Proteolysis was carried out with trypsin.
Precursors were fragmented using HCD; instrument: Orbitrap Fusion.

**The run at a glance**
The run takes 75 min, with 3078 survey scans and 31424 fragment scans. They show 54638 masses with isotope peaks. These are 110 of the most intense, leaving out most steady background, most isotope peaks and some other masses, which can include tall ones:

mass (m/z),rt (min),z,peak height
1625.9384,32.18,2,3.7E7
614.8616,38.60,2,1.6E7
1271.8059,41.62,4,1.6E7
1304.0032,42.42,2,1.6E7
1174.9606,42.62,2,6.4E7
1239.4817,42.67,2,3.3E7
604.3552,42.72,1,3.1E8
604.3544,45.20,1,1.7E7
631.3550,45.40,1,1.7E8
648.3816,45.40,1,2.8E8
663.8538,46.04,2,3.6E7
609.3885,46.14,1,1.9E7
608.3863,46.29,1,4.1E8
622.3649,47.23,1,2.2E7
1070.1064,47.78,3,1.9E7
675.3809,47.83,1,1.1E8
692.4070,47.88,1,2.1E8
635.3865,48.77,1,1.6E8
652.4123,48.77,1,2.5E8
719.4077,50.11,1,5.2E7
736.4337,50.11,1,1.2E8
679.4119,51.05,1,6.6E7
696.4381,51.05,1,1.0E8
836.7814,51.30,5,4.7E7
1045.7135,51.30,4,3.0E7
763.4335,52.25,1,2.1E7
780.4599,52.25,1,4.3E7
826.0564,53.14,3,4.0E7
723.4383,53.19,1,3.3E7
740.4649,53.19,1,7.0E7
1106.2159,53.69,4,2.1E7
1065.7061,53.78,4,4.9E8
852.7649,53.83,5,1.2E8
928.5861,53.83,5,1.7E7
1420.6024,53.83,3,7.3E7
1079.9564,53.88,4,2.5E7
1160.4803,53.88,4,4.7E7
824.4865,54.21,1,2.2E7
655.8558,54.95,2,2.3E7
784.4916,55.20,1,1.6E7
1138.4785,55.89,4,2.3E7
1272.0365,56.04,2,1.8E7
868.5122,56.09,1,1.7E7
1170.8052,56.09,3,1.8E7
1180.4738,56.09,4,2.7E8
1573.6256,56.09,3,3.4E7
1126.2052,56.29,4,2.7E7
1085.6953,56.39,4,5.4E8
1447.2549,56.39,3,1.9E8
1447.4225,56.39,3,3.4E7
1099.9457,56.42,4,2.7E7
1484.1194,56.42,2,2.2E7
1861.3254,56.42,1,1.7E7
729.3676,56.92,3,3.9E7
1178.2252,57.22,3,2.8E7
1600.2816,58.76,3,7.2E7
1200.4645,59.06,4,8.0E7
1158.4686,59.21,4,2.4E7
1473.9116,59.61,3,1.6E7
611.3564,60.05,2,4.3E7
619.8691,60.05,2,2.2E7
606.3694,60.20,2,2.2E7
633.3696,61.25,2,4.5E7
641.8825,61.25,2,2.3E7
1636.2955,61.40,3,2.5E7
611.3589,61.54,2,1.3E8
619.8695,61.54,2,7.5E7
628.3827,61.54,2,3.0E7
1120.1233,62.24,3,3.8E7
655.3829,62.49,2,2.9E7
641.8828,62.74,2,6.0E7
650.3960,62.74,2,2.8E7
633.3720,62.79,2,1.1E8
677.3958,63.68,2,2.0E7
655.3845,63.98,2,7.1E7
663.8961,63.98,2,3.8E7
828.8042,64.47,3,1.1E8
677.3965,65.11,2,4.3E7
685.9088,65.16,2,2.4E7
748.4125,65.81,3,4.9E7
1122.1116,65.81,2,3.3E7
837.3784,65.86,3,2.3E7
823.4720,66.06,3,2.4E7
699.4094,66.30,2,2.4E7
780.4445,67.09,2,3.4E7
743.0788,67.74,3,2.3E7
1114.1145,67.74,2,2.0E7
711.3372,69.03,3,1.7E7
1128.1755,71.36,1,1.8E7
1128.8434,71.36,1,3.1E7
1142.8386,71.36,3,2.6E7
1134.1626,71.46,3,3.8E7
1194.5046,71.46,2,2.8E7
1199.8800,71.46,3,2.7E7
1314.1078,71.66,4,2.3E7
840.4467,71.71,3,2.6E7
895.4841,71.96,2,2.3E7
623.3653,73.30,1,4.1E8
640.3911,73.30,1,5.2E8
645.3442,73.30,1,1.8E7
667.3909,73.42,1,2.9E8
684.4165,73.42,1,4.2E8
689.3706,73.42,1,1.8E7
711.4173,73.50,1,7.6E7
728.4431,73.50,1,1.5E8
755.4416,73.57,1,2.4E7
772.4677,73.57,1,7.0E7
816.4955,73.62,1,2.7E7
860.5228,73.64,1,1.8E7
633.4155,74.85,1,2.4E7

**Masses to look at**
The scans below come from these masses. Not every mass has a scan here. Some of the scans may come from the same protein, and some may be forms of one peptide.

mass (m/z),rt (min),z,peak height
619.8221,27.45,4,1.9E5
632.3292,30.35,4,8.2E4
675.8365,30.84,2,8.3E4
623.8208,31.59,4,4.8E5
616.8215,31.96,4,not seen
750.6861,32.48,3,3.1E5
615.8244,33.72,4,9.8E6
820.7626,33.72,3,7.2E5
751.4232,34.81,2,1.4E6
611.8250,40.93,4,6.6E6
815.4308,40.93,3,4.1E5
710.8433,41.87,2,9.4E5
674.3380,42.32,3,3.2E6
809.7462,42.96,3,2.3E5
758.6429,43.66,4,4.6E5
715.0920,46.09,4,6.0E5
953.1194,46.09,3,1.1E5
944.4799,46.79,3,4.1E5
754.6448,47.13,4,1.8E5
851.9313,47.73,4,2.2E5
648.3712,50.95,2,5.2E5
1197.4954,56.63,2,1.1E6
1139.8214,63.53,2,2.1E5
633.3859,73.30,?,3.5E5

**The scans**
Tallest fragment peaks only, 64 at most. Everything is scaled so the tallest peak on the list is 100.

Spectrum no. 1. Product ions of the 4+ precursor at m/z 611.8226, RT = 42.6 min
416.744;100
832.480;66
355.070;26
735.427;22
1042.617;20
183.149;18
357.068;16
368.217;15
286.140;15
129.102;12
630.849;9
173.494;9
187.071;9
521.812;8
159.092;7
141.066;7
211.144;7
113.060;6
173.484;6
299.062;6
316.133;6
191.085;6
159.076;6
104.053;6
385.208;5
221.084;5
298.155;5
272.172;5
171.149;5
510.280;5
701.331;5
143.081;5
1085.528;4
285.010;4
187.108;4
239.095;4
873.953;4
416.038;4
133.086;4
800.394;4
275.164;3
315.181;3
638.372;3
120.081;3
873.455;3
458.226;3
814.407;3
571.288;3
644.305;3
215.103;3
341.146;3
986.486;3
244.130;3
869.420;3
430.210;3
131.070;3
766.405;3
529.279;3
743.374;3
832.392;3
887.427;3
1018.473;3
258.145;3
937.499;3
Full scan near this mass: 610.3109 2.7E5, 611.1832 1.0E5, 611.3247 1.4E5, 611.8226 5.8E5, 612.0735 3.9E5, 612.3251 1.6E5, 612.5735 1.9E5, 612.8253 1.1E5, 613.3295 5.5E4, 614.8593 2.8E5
Putative peptide: ADVVWKDVDGVSMPIPPKTHPR [0.99]
Annotated peaks:
mz,ion
104.053,immonium M
159.076,a2
159.092,immonium W
183.149,int PI-CO
187.071,b2
187.108,int VS
211.144,int PI
215.103,int DV
244.130,int KD
258.145,a3
272.172,y2
286.140,b3
315.181,int WK
316.133,int SMP
368.217,y6++
385.208,b4
416.744,y7++
430.210,int WKD
458.226,int KDVD
510.280,y4
521.812,y9++
529.279,int VWKD
571.288,b5
630.849,y11++
638.372,y5
735.427,y6
766.405,y14++
814.407,b7
832.480,y7
873.455,y16++
873.953,y16++ iso1
937.499,y17++
1042.617,y9
1085.528,b10

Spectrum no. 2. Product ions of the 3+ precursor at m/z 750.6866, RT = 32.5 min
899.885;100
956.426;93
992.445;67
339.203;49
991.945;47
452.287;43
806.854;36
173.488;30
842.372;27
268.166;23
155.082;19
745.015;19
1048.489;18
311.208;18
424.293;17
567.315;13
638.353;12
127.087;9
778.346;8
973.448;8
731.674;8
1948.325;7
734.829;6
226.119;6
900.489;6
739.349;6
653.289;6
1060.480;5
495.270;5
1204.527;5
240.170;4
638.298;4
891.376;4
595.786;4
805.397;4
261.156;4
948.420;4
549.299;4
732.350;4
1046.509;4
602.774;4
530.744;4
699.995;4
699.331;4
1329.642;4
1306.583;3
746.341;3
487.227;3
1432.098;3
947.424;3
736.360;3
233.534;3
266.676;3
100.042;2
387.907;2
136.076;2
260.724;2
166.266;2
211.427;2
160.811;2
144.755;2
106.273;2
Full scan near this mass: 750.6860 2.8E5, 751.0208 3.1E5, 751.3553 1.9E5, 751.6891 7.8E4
Putative peptide: GPLAIDAGSYTGSSGGYNSPHNK [0.99]
Annotated peaks:
mz,ion
127.087,a2
136.076,immonium Y
155.082,b2
240.170,a3
261.156,y2
268.166,b3
311.208,a4
339.203,b4
424.293,a5
452.287,b5
487.227,y9++
495.270,y4
530.744,y10++
549.299,b6-H2O
567.315,b6
602.774,y12++
638.353,b7
653.289,y13++
699.331,y21+++
731.674,y22+++
734.829,y14++
745.015,precursor-NH3+++
778.346,y15++
806.854,y16++
842.372,y17++
891.376,y18-NH3++
899.885,y18++
947.424,y19-H2O++
956.426,y19++
973.448,y9
991.945,y20++
992.445,y20++ iso1
1046.509,b11
1048.489,y21++
1060.480,y10
1204.527,y12

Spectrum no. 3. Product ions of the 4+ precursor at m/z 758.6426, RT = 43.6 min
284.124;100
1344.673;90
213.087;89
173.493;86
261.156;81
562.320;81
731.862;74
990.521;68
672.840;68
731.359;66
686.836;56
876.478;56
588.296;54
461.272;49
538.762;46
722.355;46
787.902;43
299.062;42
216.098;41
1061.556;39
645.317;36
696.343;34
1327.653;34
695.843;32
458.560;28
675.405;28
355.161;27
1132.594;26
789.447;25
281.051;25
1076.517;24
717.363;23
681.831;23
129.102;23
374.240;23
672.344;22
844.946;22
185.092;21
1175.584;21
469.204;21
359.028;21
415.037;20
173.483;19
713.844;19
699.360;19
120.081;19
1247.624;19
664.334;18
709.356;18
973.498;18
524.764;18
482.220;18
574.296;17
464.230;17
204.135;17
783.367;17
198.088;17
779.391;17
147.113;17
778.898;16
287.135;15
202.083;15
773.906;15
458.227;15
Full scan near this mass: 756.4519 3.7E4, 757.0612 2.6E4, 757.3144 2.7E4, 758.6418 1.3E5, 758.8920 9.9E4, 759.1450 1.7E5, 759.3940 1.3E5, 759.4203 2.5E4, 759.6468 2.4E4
Putative peptide: RTKNGDSGM(+15.99)LVNTALLPDAANSNITSIGGK [0.99]
Annotated peaks:
mz,ion
129.102,y1-H2O
147.113,y1
185.092,int PD-CO
198.088,int NT-H2O
202.083,int NS
204.135,y2
213.087,int PD
216.098,int NT
261.156,y3
284.124,int PDA
287.135,int NTA
355.161,int PDAA
374.240,y4
461.272,y5
464.230,b13+++
469.204,int PDAAN
482.220,b9++
538.762,b10++
562.320,y6
588.296,b11++
645.317,b12++
664.334,y14-NH3++
672.344,b6
672.840,y14++
675.405,y7
686.836,b13-H2O++
695.843,b13++
696.343,b13++ iso1
722.355,b14-H2O++
731.359,b14++
731.862,b14++ iso1
778.898,b15-H2O++
779.391,b15-NH3++
787.902,b15++
789.447,y8
876.478,y9
973.498,y10-NH3
990.521,y10
1061.556,y11
1076.517,b10
1132.594,y12
1175.584,b11
1247.624,y13
1327.653,y14-NH3
1344.673,y14

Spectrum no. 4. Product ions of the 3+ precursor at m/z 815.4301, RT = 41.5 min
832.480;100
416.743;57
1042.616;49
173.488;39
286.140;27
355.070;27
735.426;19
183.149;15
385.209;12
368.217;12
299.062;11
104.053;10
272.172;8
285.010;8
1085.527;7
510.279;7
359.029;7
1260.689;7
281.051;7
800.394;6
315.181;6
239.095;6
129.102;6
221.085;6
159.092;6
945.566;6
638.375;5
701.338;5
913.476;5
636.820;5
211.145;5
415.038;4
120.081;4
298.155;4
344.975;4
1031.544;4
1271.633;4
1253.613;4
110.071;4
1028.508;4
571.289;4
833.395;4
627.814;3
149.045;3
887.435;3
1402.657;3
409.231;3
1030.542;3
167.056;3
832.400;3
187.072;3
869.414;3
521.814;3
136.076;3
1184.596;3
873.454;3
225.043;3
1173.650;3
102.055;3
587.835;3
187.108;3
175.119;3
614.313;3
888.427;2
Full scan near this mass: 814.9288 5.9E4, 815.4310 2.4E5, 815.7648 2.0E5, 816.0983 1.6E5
The same neutral mass as scan 1, in a different charge state. Shared peaks include scan 1's y5, y6, y6++, y7, y7++, y9, y9++ and y16++.
Putative peptide: ADVVWKDVDGVSMPIPPKTHPR [0.99]
Annotated peaks:
mz,ion
104.053,immonium M
110.071,immonium H
159.092,immonium W
175.119,y1
183.149,int PI-CO
187.072,b2
187.108,int VS
211.145,int PI
272.172,y2
286.140,b3
315.181,int WK
368.217,y6++
385.209,b4
409.231,y3
416.743,y7++
510.279,y4
521.814,y9++
571.289,b5
638.375,y5
735.426,y6
832.480,y7
873.454,y16++
913.476,b8
945.566,y8
1028.508,b9
1030.542,y18++
1042.616,y9
1085.527,b10
1173.650,y10
1184.596,b11
1253.613,b12-H2O
1260.689,y11
1271.633,b12
1402.657,b13

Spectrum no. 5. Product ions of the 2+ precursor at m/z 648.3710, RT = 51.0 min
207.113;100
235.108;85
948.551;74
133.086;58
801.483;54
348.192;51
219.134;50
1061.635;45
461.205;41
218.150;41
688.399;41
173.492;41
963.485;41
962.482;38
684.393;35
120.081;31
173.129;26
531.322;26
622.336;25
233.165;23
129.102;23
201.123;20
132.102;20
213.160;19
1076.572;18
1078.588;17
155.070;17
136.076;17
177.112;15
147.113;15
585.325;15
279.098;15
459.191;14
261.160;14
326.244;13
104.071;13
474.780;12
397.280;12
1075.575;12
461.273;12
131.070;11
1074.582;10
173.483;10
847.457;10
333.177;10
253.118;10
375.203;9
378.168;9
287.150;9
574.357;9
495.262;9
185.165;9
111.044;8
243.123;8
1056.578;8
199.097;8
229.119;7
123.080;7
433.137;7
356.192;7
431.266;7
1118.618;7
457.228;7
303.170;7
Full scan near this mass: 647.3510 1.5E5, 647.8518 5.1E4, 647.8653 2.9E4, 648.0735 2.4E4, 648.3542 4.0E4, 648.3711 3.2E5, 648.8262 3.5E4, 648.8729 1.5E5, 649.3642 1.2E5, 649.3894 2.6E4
Putative peptide: SFLFLNLKDAK [0.99]
Annotated peaks:
mz,ion
120.081,immonium F
129.102,y1-H2O
147.113,y1
201.123,y2-NH3
207.113,a2
218.150,y2
233.165,int FL-CO
235.108,b2
261.160,int FL
333.177,y3
348.192,b3
375.203,int FLN
461.273,y4
474.780,y8++
495.262,b4
531.322,y9++
574.357,y5
688.399,y6
801.483,y7
948.551,y8
1061.635,y9
1078.588,b9

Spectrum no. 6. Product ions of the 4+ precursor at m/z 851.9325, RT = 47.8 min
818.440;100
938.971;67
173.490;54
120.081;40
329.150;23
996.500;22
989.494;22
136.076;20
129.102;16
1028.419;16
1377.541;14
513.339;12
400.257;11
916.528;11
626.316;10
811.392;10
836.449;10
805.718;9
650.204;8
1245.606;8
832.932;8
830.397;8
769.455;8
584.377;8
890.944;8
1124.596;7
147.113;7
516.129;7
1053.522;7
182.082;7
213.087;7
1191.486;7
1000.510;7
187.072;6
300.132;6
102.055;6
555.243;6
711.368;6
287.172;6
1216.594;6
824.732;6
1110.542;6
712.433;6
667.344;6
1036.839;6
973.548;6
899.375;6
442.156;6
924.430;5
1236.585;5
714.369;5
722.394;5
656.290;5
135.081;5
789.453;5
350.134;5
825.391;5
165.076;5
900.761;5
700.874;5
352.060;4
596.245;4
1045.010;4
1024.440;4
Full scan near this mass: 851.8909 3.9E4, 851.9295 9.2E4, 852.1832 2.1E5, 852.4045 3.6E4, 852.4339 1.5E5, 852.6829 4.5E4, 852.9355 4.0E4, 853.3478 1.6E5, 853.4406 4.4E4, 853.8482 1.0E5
Putative peptide: TGKILAQGFGPDNQTPDYTYLKGDITAAYSAK [0.99]
Annotated peaks:
mz,ion
120.081,immonium F
129.102,y1-H2O
136.076,immonium Y
147.113,y1
213.087,int PD
287.172,b3
400.257,b4
513.339,b5
584.377,b6
626.316,y17+++
700.874,y13++
711.368,y7
712.433,b7
714.369,b14++
769.455,b8
811.392,y22+++
830.397,y23+++
832.932,y15++
916.528,b9
938.971,y17++
973.548,b10
989.494,y18++
996.500,y10
1045.010,y19-NH3++
1053.522,y19++
1110.542,y20++
1124.596,y11
1216.594,y22++
1236.585,y23-NH3++

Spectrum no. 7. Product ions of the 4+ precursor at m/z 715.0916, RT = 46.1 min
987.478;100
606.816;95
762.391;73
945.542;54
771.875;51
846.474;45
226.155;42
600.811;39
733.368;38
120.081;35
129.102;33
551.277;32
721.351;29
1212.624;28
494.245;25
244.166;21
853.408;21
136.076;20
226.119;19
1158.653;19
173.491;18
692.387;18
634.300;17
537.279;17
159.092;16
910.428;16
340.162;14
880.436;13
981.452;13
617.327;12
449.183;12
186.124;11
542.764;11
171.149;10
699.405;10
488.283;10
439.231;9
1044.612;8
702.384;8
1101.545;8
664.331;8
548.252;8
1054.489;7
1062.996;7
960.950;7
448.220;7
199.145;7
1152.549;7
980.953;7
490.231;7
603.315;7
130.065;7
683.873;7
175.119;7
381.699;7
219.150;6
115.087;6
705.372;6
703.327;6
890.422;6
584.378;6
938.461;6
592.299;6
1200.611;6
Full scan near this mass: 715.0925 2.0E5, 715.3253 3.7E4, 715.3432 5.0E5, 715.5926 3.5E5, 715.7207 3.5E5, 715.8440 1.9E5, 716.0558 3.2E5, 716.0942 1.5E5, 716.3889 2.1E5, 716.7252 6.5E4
Putative peptide: GKDFWVFGTNYTNDPKPGTDEALER [0.99]
Annotated peaks:
mz,ion
120.081,immonium F
136.076,immonium Y
159.092,immonium W
175.119,y1
186.124,b2
226.155,int PK
448.220,b4
449.183,int DFW
488.283,y4
494.245,y9++
548.252,int DFWV
606.816,y11++
617.327,y5
634.300,b5
664.331,y12++
705.372,a6
721.351,y13++
733.368,b6
771.875,y14++
853.408,y15++
880.436,b7
890.422,y8
910.428,y16++
960.950,y17++
980.953,y18-NH3++
981.452,y18-NH3++ iso1
987.478,y9
1062.996,y19++
1152.549,b10
1212.624,y11

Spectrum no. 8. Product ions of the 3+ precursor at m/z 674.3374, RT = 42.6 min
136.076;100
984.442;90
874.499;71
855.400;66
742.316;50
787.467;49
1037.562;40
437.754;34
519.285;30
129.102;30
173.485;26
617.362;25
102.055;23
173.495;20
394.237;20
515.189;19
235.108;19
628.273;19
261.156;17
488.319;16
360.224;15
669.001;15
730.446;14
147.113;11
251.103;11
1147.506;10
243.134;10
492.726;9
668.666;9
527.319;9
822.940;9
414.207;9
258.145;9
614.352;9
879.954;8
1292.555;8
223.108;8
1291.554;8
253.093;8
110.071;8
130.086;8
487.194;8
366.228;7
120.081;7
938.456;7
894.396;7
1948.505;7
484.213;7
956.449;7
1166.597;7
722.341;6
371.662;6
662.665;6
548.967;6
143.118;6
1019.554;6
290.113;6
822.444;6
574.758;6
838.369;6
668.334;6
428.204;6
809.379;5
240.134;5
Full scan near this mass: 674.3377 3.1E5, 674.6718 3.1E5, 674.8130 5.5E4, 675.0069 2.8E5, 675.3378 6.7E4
Putative peptide: DFDHINLEYSGLEKVNK [0.99]
Annotated peaks:
mz,ion
102.055,immonium E
110.071,immonium H
120.081,immonium F
129.102,y1-H2O
130.086,y1-NH3
136.076,immonium Y
147.113,y1
223.108,int YS-CO
235.108,a2
240.134,int EK-H2O
243.134,int LE
251.103,int YS
253.093,int DH
258.145,int EK
261.156,y2
360.224,y3
371.662,b6++
394.237,y7++
428.204,b7++
437.754,y8++
484.213,b8-NH3++
487.194,a4
488.319,y4
492.726,b8++
515.189,b4
519.285,y9++
617.362,y5
628.273,b5
668.334,precursor-H2O+++
668.666,precursor-NH3+++
669.001,precursor-NH3+++ iso1
730.446,y6
742.316,b6
787.467,y7
822.444,y14++
822.940,y14++ iso1
838.369,b7-NH3
855.400,b7
874.499,y8
879.954,y15++
956.449,a8
984.442,b8
1019.554,y9-H2O
1037.562,y9
1147.506,b9
1166.597,y10
1291.554,b11
1292.555,b11 iso1

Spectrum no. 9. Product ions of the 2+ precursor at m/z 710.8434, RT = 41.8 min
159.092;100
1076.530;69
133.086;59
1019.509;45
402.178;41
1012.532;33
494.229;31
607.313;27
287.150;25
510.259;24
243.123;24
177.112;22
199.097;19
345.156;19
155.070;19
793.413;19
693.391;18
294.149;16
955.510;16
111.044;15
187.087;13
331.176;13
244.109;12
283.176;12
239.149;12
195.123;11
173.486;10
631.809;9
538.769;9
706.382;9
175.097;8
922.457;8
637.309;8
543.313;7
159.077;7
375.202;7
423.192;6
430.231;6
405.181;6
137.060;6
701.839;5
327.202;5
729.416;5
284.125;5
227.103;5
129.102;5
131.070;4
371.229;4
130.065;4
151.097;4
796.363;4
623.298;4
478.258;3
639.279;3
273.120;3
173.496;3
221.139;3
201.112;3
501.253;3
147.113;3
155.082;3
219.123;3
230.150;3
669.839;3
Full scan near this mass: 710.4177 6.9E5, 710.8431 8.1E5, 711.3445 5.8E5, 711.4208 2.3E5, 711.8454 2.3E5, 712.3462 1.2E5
Putative peptide: TGWGPESVIAEM(+15.99)K [0.99]
Annotated peaks:
mz,ion
129.102,y1-H2O
147.113,y1
155.082,int GP
159.077,b2
159.092,immonium W
227.103,int PE
230.150,y2-CH4SO
244.109,int GW
284.125,int GPE
294.149,y2
345.156,b3
371.229,int SVIA
402.178,b4
405.181,y3-H2O
423.192,y3
430.231,y4-CH4SO
478.258,y9-CH4SO++
494.229,y4
501.253,y9-H2O++
510.259,y9++
538.769,y10++
543.313,y5-CH4SO
607.313,y5
623.298,y11-NH3++
631.809,y11++
701.839,precursor-H2O++
706.382,y6
729.416,y7-CH4SO
793.413,y7
796.363,b8-H2O
922.457,y8
955.510,y9-CH4SO
1012.532,y10-CH4SO
1019.509,y9
1076.530,y10

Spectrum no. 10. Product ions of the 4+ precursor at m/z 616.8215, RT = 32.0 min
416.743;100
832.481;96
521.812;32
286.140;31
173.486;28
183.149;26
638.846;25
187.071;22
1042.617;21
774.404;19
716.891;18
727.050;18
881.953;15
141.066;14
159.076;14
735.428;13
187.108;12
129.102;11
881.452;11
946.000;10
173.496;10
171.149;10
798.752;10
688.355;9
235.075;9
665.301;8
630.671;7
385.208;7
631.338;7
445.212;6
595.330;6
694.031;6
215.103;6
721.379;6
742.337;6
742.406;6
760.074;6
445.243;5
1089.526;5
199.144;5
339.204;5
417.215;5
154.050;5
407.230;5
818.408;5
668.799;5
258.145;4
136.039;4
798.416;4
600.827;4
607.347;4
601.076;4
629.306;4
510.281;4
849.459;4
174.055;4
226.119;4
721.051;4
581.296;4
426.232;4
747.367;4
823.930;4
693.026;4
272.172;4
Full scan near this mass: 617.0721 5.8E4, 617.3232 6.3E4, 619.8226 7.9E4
Compared with scan 4, this peptide measures about 19.99 Da heavier. The peaks in common include scan 4's b4, y2, y4, y6, y7, y7++, y9 and y9++.
Putative peptide: ADVVW(+3.99)KDVDGVSM(+15.99)PIPPKTHPR [0.90]
Annotated peaks:
mz,ion
159.076,a2
171.149,int VV-CO
187.071,b2
187.108,int VS
199.144,int VV
215.103,int DV
235.075,int SM(+15.99)
258.145,a3
272.172,y2
286.140,b3
385.208,b4
416.743,y7++
426.232,y11+++
445.212,int SM(+15.99)PI
510.281,y4
521.812,y9++
595.330,y10++
600.827,precursor-CH4SO++++
601.076,precursor-CH4SO++++ iso1
629.306,b12-H2O++
630.671,y17+++
638.846,y11++
694.031,y18+++
716.891,y13++
727.050,y19+++
735.428,y6
742.406,y14-CH4SO++
760.074,y20+++
774.404,y14++
798.416,y21+++
798.752,y21+++ iso1
818.408,b7
832.481,y7
849.459,y16-CH4SO++
881.452,y16++
881.953,y16++ iso1
1042.617,y9
1089.526,b10

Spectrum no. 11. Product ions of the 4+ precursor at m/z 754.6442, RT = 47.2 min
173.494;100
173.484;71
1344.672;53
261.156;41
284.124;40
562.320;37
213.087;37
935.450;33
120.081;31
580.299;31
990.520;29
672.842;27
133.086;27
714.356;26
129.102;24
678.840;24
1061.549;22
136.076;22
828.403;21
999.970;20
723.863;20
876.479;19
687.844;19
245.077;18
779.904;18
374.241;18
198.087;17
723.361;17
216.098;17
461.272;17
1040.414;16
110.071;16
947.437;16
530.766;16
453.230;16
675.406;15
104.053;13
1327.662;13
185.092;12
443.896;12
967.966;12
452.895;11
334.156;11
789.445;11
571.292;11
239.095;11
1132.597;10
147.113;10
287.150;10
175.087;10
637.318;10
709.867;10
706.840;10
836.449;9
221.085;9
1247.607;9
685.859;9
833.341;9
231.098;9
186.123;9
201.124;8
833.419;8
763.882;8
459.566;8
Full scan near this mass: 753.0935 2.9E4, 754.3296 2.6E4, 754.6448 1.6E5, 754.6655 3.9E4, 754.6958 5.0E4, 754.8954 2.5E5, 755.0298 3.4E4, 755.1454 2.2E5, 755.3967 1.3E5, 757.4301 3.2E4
Against scan 3, this peptide measures about 15.99 Da lighter. Shared peaks include that scan's y6, y7, y8, y9, y10, y12, y14 and y14++. Moved by the same mass, divided by the ion's charge: scan 3's b10++ to 530.766, b11++ to 580.299, b12++ to 637.318, b13++ to 687.844, b14++ to 723.361.
Putative peptide: RTKNGDSGMLVNTALLPDAANSNITSIGGK [0.99]
Annotated peaks:
mz,ion
104.053,immonium M
129.102,y1-H2O
147.113,y1
185.092,int PD-CO
186.123,y2-H2O
198.087,int NT-H2O
201.124,int SI
213.087,int PD
216.098,int NT
261.156,y3
284.124,int PDA
374.241,y4
461.272,y5
530.766,b10++
562.320,y6
571.292,b11-H2O++
580.299,b11++
637.318,b12++
672.842,y14++
675.406,y7
678.840,b13-H2O++
687.844,b13++
714.356,b14-H2O++
723.361,b14++
723.863,b14++ iso1
779.904,b15++
789.445,y8
836.449,b16++
876.479,y9
947.437,b9
990.520,y10
1132.597,y12
1344.672,y14

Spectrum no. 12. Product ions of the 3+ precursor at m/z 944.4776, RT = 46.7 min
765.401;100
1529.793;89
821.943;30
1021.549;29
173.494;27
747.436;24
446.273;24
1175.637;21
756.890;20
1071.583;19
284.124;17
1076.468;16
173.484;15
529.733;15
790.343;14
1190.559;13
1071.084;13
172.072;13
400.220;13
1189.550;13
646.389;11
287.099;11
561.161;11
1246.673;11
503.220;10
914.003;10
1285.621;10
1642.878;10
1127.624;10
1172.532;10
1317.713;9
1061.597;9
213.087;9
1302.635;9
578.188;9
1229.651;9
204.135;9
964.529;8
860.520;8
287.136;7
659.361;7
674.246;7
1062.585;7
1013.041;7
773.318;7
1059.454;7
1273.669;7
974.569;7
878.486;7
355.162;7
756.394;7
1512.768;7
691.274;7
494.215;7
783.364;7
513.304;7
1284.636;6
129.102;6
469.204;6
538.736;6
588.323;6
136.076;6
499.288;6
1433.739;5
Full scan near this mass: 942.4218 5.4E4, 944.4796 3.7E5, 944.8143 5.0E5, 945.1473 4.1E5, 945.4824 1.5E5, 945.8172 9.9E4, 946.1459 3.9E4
Putative peptide: NGDSGM(+15.99)LVNTALLPDAANSNITSIGGKGK [0.99]
Annotated peaks:
mz,ion
129.102,y1-H2O
172.072,b2
204.135,y2
213.087,int PD
284.124,int PDA
287.099,b3
287.136,int NTA
355.162,int PDAA
400.220,int NTAL
446.273,y5
469.204,int PDAAN
561.161,b6-NH3
578.188,b6
588.323,y12++
646.389,y7
659.361,y14++
674.246,b7-NH3
691.274,b7
747.436,y8
756.394,y16-H2O++
756.890,y16-NH3++
765.401,y16++
773.318,b8-NH3
790.343,b8
821.943,y17++
860.520,y9
878.486,y18++
914.003,y19++
964.529,y20++
974.569,y10
1013.041,y21-NH3++
1021.549,y21++
1061.597,y11
1071.084,y22++
1071.583,y22++ iso1
1076.468,b11
1127.624,y23++
1172.532,b12-NH3
1175.637,y12
1189.550,b12
1190.559,b12 iso1
1229.651,y25++
1246.673,y13
1284.636,b13-H2O
1285.621,b13-NH3
1302.635,b13
1317.713,y14
1512.768,y16-NH3
1529.793,y16
1642.878,y17

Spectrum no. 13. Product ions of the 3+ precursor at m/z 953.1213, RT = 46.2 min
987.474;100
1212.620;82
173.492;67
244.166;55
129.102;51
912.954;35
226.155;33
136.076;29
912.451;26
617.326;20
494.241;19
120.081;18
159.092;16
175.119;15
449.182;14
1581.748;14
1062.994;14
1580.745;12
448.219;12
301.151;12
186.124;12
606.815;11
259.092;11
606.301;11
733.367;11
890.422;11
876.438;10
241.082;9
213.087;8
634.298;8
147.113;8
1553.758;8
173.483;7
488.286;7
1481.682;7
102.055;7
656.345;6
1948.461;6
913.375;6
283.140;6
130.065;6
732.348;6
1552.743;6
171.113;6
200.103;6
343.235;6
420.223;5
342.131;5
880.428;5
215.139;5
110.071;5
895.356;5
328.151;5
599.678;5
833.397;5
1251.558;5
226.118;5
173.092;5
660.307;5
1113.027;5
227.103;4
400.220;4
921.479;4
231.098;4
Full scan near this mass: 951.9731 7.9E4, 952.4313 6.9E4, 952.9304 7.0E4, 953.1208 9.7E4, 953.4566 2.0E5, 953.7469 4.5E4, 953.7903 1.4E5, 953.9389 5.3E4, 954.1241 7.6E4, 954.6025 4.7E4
Same neutral mass as scan 7, in a different charge state and at about the same time. Shared peaks include scan 7's y4, y5, y8, y9, y9++, y11, y11++ and y19++.
Putative peptide: GKDFWVFGTNYTNDPKPGTDEALER [0.99]
Annotated peaks:
mz,ion
102.055,immonium E
120.081,immonium F
136.076,immonium Y
159.092,immonium W
175.119,y1
186.124,b2
213.087,int DP
226.155,int PK
283.140,b3-H2O
301.151,b3
400.220,y3-NH3
420.223,a4
448.219,b4
449.182,int DFW
488.286,y4
494.241,y9++
606.301,a5
606.815,y11++
617.326,y5
634.298,b5
732.348,y6
733.367,b6
833.397,y7
880.428,b7
890.422,y8
987.474,y9
1062.994,y19++
1212.620,y11

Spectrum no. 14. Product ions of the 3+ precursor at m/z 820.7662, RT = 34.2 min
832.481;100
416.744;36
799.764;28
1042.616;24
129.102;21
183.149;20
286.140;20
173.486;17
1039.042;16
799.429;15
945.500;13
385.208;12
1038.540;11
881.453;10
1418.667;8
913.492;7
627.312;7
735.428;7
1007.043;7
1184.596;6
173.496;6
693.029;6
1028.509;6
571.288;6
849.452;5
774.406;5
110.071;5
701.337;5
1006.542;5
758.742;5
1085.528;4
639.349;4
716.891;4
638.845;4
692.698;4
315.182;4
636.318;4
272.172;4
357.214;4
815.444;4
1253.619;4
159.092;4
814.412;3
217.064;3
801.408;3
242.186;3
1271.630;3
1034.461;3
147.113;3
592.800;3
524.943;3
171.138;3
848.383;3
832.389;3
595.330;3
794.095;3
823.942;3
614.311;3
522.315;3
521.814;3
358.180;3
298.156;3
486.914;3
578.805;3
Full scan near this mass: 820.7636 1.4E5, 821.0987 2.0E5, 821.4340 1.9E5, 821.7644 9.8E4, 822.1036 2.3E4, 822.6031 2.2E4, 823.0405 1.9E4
Relative to scan 10, the neutral mass is about 3.98 Da lighter. The peaks in common include that scan's y7++, y9, y9++, y10++, y11++, y13++, y14++ and y16++. Moved by the same mass, divided by the ion's charge: scan 10's b7 to 814.412, b10 to 1085.528, y20+++ to 758.742.
Putative peptide: ADVVWKDVDGVSM(+15.99)PIPPKTHPR [0.99]
Annotated peaks:
mz,ion
110.071,immonium H
159.092,immonium W
272.172,y2
286.140,b3
315.182,int WK
357.214,a4
358.180,int M(+15.99)PI
385.208,b4
416.744,y7++
521.814,y9++
522.315,y9++ iso1
571.288,b5
592.800,b11++
595.330,y10++
627.312,b12-H2O++
636.318,b12++
638.845,y11++
639.349,y11++ iso1
716.891,y13++
735.428,y6
758.742,y20+++
774.406,y14++
799.429,precursor-CH4SO+++
799.764,precursor-CH4SO+++ iso1
814.412,b7
823.942,y15++
832.481,y7
849.452,y16-CH4SO++
881.453,y16++
945.500,y17++
1006.542,y18-CH4SO++
1007.043,y18-CH4SO++ iso1
1028.509,b9
1038.540,y18++
1039.042,y18++ iso1
1042.616,y9
1085.528,b10
1184.596,b11
1253.619,b12-H2O
1271.630,b12
1418.667,b13

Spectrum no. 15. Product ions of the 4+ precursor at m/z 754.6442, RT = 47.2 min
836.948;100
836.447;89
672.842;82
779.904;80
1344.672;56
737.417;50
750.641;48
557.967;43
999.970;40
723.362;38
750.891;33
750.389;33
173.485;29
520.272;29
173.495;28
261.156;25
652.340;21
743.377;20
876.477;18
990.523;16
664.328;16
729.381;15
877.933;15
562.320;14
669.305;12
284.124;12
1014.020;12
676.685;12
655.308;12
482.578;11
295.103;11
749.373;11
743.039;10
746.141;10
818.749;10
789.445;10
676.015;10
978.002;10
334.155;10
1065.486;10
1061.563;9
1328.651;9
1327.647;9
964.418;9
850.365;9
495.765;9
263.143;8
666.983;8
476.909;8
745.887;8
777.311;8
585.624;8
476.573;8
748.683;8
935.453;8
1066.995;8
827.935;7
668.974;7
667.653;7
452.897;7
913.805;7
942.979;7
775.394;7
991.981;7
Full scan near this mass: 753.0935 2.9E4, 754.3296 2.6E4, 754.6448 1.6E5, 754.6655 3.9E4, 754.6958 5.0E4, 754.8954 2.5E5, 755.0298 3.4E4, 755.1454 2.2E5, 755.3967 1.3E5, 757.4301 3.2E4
Same precursor as scan 11 and at about the same time. The peaks in common include that scan's b16++, y3, y6, y8, y9, y10, y14 and y14++.
Putative peptide: RTKNGDSGMLVNTALLPDAANSNITSIGGK [0.90]
Annotated peaks:
mz,ion
261.156,y3
284.124,int PDA
482.578,b14+++
495.765,y10++
520.272,b15+++
557.967,b16+++
562.320,y6
652.340,b19+++
664.328,y14-NH3++
672.842,y14++
676.015,b20+++
723.362,b14++
729.381,y15++
743.039,b22+++
743.377,b22+++ iso1
750.389,precursor-NH3++++
750.641,precursor-NH3++++ iso1
750.891,precursor-NH3++++ iso2
779.904,b15++
789.445,y8
818.749,b24+++
827.935,b16-NH3++
836.447,b16++
836.948,b16++ iso1
876.477,y9
978.002,b19++
990.523,y10
1061.563,y11
1327.647,y14-NH3
1328.651,y14-NH3 iso1
1344.672,y14

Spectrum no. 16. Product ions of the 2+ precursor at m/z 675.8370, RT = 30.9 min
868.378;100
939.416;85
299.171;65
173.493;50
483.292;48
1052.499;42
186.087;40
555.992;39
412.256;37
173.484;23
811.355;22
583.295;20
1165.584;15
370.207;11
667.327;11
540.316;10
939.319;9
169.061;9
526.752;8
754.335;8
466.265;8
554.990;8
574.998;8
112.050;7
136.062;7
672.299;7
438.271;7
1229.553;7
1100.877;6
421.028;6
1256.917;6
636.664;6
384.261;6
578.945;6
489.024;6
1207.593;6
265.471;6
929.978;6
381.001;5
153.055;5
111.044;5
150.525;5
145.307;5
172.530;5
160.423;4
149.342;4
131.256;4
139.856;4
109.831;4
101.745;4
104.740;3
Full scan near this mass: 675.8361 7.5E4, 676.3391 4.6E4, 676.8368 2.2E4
Putative peptide: GQILAGGDVDYSR [0.99]
Annotated peaks:
mz,ion
169.061,b2-NH3
186.087,b2
299.171,b3
384.261,a4
412.256,b4
466.265,b5-NH3
483.292,b5
526.752,y10++
540.316,b6
583.295,y11++
667.327,precursor-NH3++
754.335,y6
811.355,y7
868.378,y8
939.416,y9
1052.499,y10
1165.584,y11

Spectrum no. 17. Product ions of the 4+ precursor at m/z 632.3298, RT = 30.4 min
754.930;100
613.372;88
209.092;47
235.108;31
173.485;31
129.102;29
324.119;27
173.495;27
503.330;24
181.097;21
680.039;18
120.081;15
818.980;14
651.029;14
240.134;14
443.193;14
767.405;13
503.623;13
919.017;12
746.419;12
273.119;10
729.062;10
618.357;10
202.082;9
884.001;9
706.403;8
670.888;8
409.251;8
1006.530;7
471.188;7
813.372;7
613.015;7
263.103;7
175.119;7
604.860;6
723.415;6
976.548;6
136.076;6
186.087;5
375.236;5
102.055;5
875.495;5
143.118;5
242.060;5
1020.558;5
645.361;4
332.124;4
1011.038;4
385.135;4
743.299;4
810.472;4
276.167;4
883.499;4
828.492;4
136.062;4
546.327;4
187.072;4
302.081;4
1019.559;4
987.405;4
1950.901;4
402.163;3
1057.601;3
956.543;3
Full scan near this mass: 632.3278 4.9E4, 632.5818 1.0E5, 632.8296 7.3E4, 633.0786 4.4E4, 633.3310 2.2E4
Putative peptide: EPDFSNAEKPADIRQPIDKVTR [0.99]
Annotated peaks:
mz,ion
102.055,a1
120.081,immonium F
175.119,y1
186.087,int NA
187.072,int AD
202.082,int SN
209.092,b2-H2O
235.108,int FS
263.103,int DF
273.119,int SNA
276.167,y2
324.119,b3-H2O
375.236,y3
402.163,int SNAE
409.251,y10+++
471.188,b4-H2O
503.330,y4
503.623,y13+++
546.327,y14+++
604.860,y10-NH3++
613.015,y16+++
613.372,y10++
618.357,y5
651.029,y17+++
670.888,y11++
680.039,y18+++
706.403,y12++
729.062,y19+++
743.299,b7-H2O
746.419,y13-NH3++
754.930,y13++
767.405,y20+++
818.980,y14++
828.492,y7
883.499,y15++
919.017,y16++
1011.038,y18-NH3++
1019.559,y18++

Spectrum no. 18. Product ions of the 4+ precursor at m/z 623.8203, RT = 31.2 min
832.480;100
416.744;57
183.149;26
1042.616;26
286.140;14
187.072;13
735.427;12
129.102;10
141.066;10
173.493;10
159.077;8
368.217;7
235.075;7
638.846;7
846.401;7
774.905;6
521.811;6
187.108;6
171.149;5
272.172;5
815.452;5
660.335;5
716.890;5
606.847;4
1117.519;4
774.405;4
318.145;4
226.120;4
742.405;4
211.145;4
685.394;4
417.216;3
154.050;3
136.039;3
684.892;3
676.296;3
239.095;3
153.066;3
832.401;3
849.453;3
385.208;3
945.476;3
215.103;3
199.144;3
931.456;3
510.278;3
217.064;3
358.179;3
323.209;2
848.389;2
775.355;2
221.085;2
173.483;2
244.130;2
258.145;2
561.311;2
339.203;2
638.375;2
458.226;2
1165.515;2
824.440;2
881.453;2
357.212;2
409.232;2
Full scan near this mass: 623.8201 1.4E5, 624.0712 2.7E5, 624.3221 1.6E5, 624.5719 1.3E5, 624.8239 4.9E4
Relative to scan 14, the neutral mass is about 31.98 Da heavier. The peaks in common include that scan's y7, y7++, y9, y9++, y11++, y13++, y14++ and y16++. Shifted by that mass: that scan's b7 to 846.401, b10 to 1117.519.
Putative peptide: ADVVW(+31.99)KDVDGVSM(+15.99)PIPPKTHPR [0.90]
Annotated peaks:
mz,ion
159.077,a2
171.149,int VV-CO
183.149,int PI-CO
187.072,b2
187.108,int VS
199.144,int VV
211.145,int PI
215.103,int DV
217.064,int SM(+15.99)-H2O
235.075,int SM(+15.99)
244.130,int KD
258.145,a3
272.172,y2
286.140,b3
318.145,int VW(+31.99)
323.209,int PPK
357.212,a4
358.179,int M(+15.99)PI
368.217,y6++
385.208,b4
409.232,y3
416.744,y7++
417.216,int VVW(+31.99)
458.226,int KDVD
510.278,y4
521.811,y9++
561.311,int PPKTH
606.847,y11-CH4SO++
638.375,y5
638.846,y11++
684.892,y13-CH4SO++
685.394,y13-CH4SO++ iso1
716.890,y13++
735.427,y6
742.405,y14-CH4SO++
774.405,y14++
774.905,y14++ iso1
815.452,y7-NH3
832.480,y7
846.401,b7
849.453,y16-CH4SO++
881.453,y16++
945.476,b8
1042.616,y9
1117.519,b10

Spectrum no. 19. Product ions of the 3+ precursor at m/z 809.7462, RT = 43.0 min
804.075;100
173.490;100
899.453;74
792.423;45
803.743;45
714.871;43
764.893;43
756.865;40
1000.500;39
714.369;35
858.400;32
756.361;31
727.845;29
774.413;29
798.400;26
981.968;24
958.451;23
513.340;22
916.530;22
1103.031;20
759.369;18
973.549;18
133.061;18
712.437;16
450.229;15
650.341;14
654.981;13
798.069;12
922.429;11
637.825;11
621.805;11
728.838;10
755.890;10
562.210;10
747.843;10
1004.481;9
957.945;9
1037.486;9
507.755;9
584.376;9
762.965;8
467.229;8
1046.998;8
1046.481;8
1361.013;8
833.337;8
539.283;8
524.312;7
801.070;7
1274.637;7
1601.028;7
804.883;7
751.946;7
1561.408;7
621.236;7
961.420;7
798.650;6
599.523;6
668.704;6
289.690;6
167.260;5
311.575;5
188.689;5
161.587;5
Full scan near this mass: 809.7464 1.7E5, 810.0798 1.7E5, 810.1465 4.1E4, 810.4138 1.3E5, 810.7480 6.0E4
Relative to scan 6, this peptide measures about 977.48 Da lighter. Shared peaks include scan 6's b5, b6, b7, b9, b10 and b14++. Shifted by that mass, divided by the ion's charge: scan 6's y17++ to 450.229 (y7++ here), y20++ to 621.805 (y10++ here), y22++ to 727.845 (y12++ here).
Putative peptide: TGKILAQGFGPDNQTPDYTYLK [0.90]
Annotated peaks:
mz,ion
450.229,y7++
513.340,b5
524.312,y4
584.376,b6
621.805,y10++
650.341,b13++
712.437,b7
714.369,b14++
714.871,b14++ iso1
727.845,y12++
747.843,y13-NH3++
755.890,b15-H2O++
756.361,y13++
756.865,y13++ iso1
764.893,b15++
803.743,precursor-H2O+++
804.075,precursor-NH3+++
858.400,y15++
899.453,y7
916.530,b9
922.429,y16++
957.945,y17++
973.549,b10
1000.500,y8

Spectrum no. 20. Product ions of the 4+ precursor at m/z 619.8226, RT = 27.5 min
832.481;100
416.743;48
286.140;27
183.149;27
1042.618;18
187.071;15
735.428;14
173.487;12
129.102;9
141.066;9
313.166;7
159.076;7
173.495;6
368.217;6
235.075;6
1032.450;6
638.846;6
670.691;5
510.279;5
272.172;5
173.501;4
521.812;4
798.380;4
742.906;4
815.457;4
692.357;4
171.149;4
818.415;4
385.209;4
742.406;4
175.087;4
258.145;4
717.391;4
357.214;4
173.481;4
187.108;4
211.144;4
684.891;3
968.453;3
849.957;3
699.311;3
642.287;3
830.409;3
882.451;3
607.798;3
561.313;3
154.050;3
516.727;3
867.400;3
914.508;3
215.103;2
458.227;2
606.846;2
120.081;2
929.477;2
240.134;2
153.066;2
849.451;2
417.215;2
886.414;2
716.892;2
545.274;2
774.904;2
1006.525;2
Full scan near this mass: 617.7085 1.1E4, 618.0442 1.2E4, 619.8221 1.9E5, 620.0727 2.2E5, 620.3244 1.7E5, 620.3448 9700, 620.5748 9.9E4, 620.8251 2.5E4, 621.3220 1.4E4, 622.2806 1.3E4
Relative to scan 14, this peptide measures about 15.98 Da heavier. Recurring here: scan 14's y2, y6, y7, y7++, y9, y9++, y11++ and y13++. Moved by the same mass: that scan's b7 to 830.409.
Putative peptide: ADVVW(+15.99)KDVDGVSM(+15.99)PIPPKTHPR [0.70]
Annotated peaks:
mz,ion
159.076,a2
183.149,int PI-CO
187.071,b2
187.108,int VS
211.144,int PI
215.103,int DV
235.075,int SM(+15.99)
258.145,a3
272.172,y2
286.140,b3
357.214,a4
368.217,y6++
385.209,b4
416.743,y7++
458.227,int KDVD
510.279,y4
521.812,y9++
545.274,int VW(+15.99)KD
561.313,int PPKTH
606.846,y11-CH4SO++
638.846,y11++
684.891,y13-CH4SO++
716.892,y13++
717.391,y13++ iso1
735.428,y6
815.457,y7-NH3
830.409,b7
832.481,y7
929.477,b8
1042.618,y9

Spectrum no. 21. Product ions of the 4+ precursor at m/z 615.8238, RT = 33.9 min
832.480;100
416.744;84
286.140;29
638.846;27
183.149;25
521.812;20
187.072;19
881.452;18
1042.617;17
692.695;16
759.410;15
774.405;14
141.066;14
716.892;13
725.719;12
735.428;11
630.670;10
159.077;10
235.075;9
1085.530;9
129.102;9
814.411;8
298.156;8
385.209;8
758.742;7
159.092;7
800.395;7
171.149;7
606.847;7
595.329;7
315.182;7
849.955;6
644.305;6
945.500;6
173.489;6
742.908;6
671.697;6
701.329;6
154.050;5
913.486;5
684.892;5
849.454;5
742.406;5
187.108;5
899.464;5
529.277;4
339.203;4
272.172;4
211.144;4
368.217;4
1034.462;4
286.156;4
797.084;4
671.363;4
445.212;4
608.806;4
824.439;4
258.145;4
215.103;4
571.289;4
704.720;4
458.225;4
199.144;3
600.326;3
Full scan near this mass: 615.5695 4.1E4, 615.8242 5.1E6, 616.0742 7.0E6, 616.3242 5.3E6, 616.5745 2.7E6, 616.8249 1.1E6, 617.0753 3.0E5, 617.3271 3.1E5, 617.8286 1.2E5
The same neutral mass as scan 14, at another charge and at about the same time. Shared peaks include that scan's y9++, y10++, y11++, y13++, y14++, y16++, y17++ and y20+++.
Putative peptide: ADVVWKDVDGVSM(+15.99)PIPPKTHPR [0.99]
Annotated peaks:
mz,ion
159.077,a2
159.092,immonium W
171.149,int VV-CO
183.149,int PI-CO
187.072,b2
187.108,int VS
199.144,int VV
211.144,int PI
215.103,int DV
235.075,int SM(+15.99)
258.145,a3
272.172,y2
286.140,b3
286.156,int VW
315.182,int WK
368.217,y6++
385.209,b4
416.744,y7++
445.212,int SM(+15.99)PI
458.225,int KDVD
521.812,y9++
529.277,int VWKD
571.289,b5
595.329,y10++
606.847,y11-CH4SO++
630.670,y17+++
638.846,y11++
684.892,y13-CH4SO++
692.695,y18+++
701.329,b13-NH3++
716.892,y13++
725.719,y19+++
735.428,y6
742.406,y14-CH4SO++
742.908,y14-CH4SO++ iso1
758.742,y20+++
774.405,y14++
797.084,y21+++
814.411,b7
832.480,y7
849.454,y16-CH4SO++
849.955,y16-CH4SO++ iso1
881.452,y16++
913.486,b8
945.500,y17++
1042.617,y9
1085.530,b10

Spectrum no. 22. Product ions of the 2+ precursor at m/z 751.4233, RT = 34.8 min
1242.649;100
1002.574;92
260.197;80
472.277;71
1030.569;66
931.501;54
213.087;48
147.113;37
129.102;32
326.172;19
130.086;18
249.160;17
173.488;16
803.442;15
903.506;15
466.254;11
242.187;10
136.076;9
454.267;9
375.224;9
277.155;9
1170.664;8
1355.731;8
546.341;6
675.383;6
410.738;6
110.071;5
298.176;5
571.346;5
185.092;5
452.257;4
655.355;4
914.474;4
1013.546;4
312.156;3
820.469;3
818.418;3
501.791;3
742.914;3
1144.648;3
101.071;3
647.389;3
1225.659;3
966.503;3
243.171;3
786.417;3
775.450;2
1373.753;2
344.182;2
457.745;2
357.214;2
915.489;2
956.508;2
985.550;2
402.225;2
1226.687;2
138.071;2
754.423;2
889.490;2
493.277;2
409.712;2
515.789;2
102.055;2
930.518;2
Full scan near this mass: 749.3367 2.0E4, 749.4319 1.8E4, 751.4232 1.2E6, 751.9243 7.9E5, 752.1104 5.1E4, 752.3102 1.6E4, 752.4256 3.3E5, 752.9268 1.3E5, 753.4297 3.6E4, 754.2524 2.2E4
Putative peptide: LYLREQQVPDLK [0.99]
Annotated peaks:
mz,ion
101.071,immonium Q
102.055,immonium E
129.102,y1-H2O
130.086,y1-NH3
136.076,immonium Y
147.113,y1
185.092,int PD-CO
213.087,int PD
242.187,y2-H2O
243.171,y2-NH3
249.160,a2
260.197,y2
277.155,b2
312.156,int VPD
326.172,int PDL
357.214,y3-H2O
375.224,y3
402.225,b6++
454.267,y4-H2O
457.745,b7-NH3++
466.254,b7++
472.277,y4
515.789,b8++
546.341,b4
571.346,y5
647.389,a5
675.383,b5
742.914,precursor-NH3++
775.450,a6
786.417,b6-NH3
803.442,b6
903.506,a7
914.474,b7-NH3
931.501,b7
956.508,y8
1002.574,a8
1013.546,b8-NH3
1030.569,b8
1242.649,b10
1355.731,b11

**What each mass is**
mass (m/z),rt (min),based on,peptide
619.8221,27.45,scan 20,ADVVW(+15.99)KDVDGVSM(+15.99)PIPPKTHPR (uncertain)
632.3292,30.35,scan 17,EPDFSNAEKPADIRQPIDKVTR
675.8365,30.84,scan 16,GQILAGGDVDYSR
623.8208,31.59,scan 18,ADVVW(+31.99)KDVDGVSM(+15.99)PIPPKTHPR
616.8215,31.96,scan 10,ADVVW(+3.99)KDVDGVSM(+15.99)PIPPKTHPR
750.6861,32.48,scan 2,GPLAIDAGSYTGSSGGYNSPHNK
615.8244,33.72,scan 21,ADVVWKDVDGVSM(+15.99)PIPPKTHPR
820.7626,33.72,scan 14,ADVVWKDVDGVSM(+15.99)PIPPKTHPR
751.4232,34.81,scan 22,LYLREQQVPDLK
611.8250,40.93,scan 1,ADVVWKDVDGVSMPIPPKTHPR
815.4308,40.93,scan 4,ADVVWKDVDGVSMPIPPKTHPR
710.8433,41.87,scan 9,TGWGPESVIAEM(+15.99)K
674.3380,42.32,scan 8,DFDHINLEYSGLEKVNK
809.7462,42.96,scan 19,TGKILAQGFGPDNQTPDYTYLK
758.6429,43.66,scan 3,RTKNGDSGM(+15.99)LVNTALLPDAANSNITSIGGK
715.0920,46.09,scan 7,GKDFWVFGTNYTNDPKPGTDEALER
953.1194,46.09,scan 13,GKDFWVFGTNYTNDPKPGTDEALER
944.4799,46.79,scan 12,NGDSGM(+15.99)LVNTALLPDAANSNITSIGGKGK
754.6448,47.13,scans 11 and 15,RTKNGDSGMLVNTALLPDAANSNITSIGGK
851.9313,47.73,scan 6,TGKILAQGFGPDNQTPDYTYLKGDITAAYSAK
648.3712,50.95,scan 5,SFLFLNLKDAK
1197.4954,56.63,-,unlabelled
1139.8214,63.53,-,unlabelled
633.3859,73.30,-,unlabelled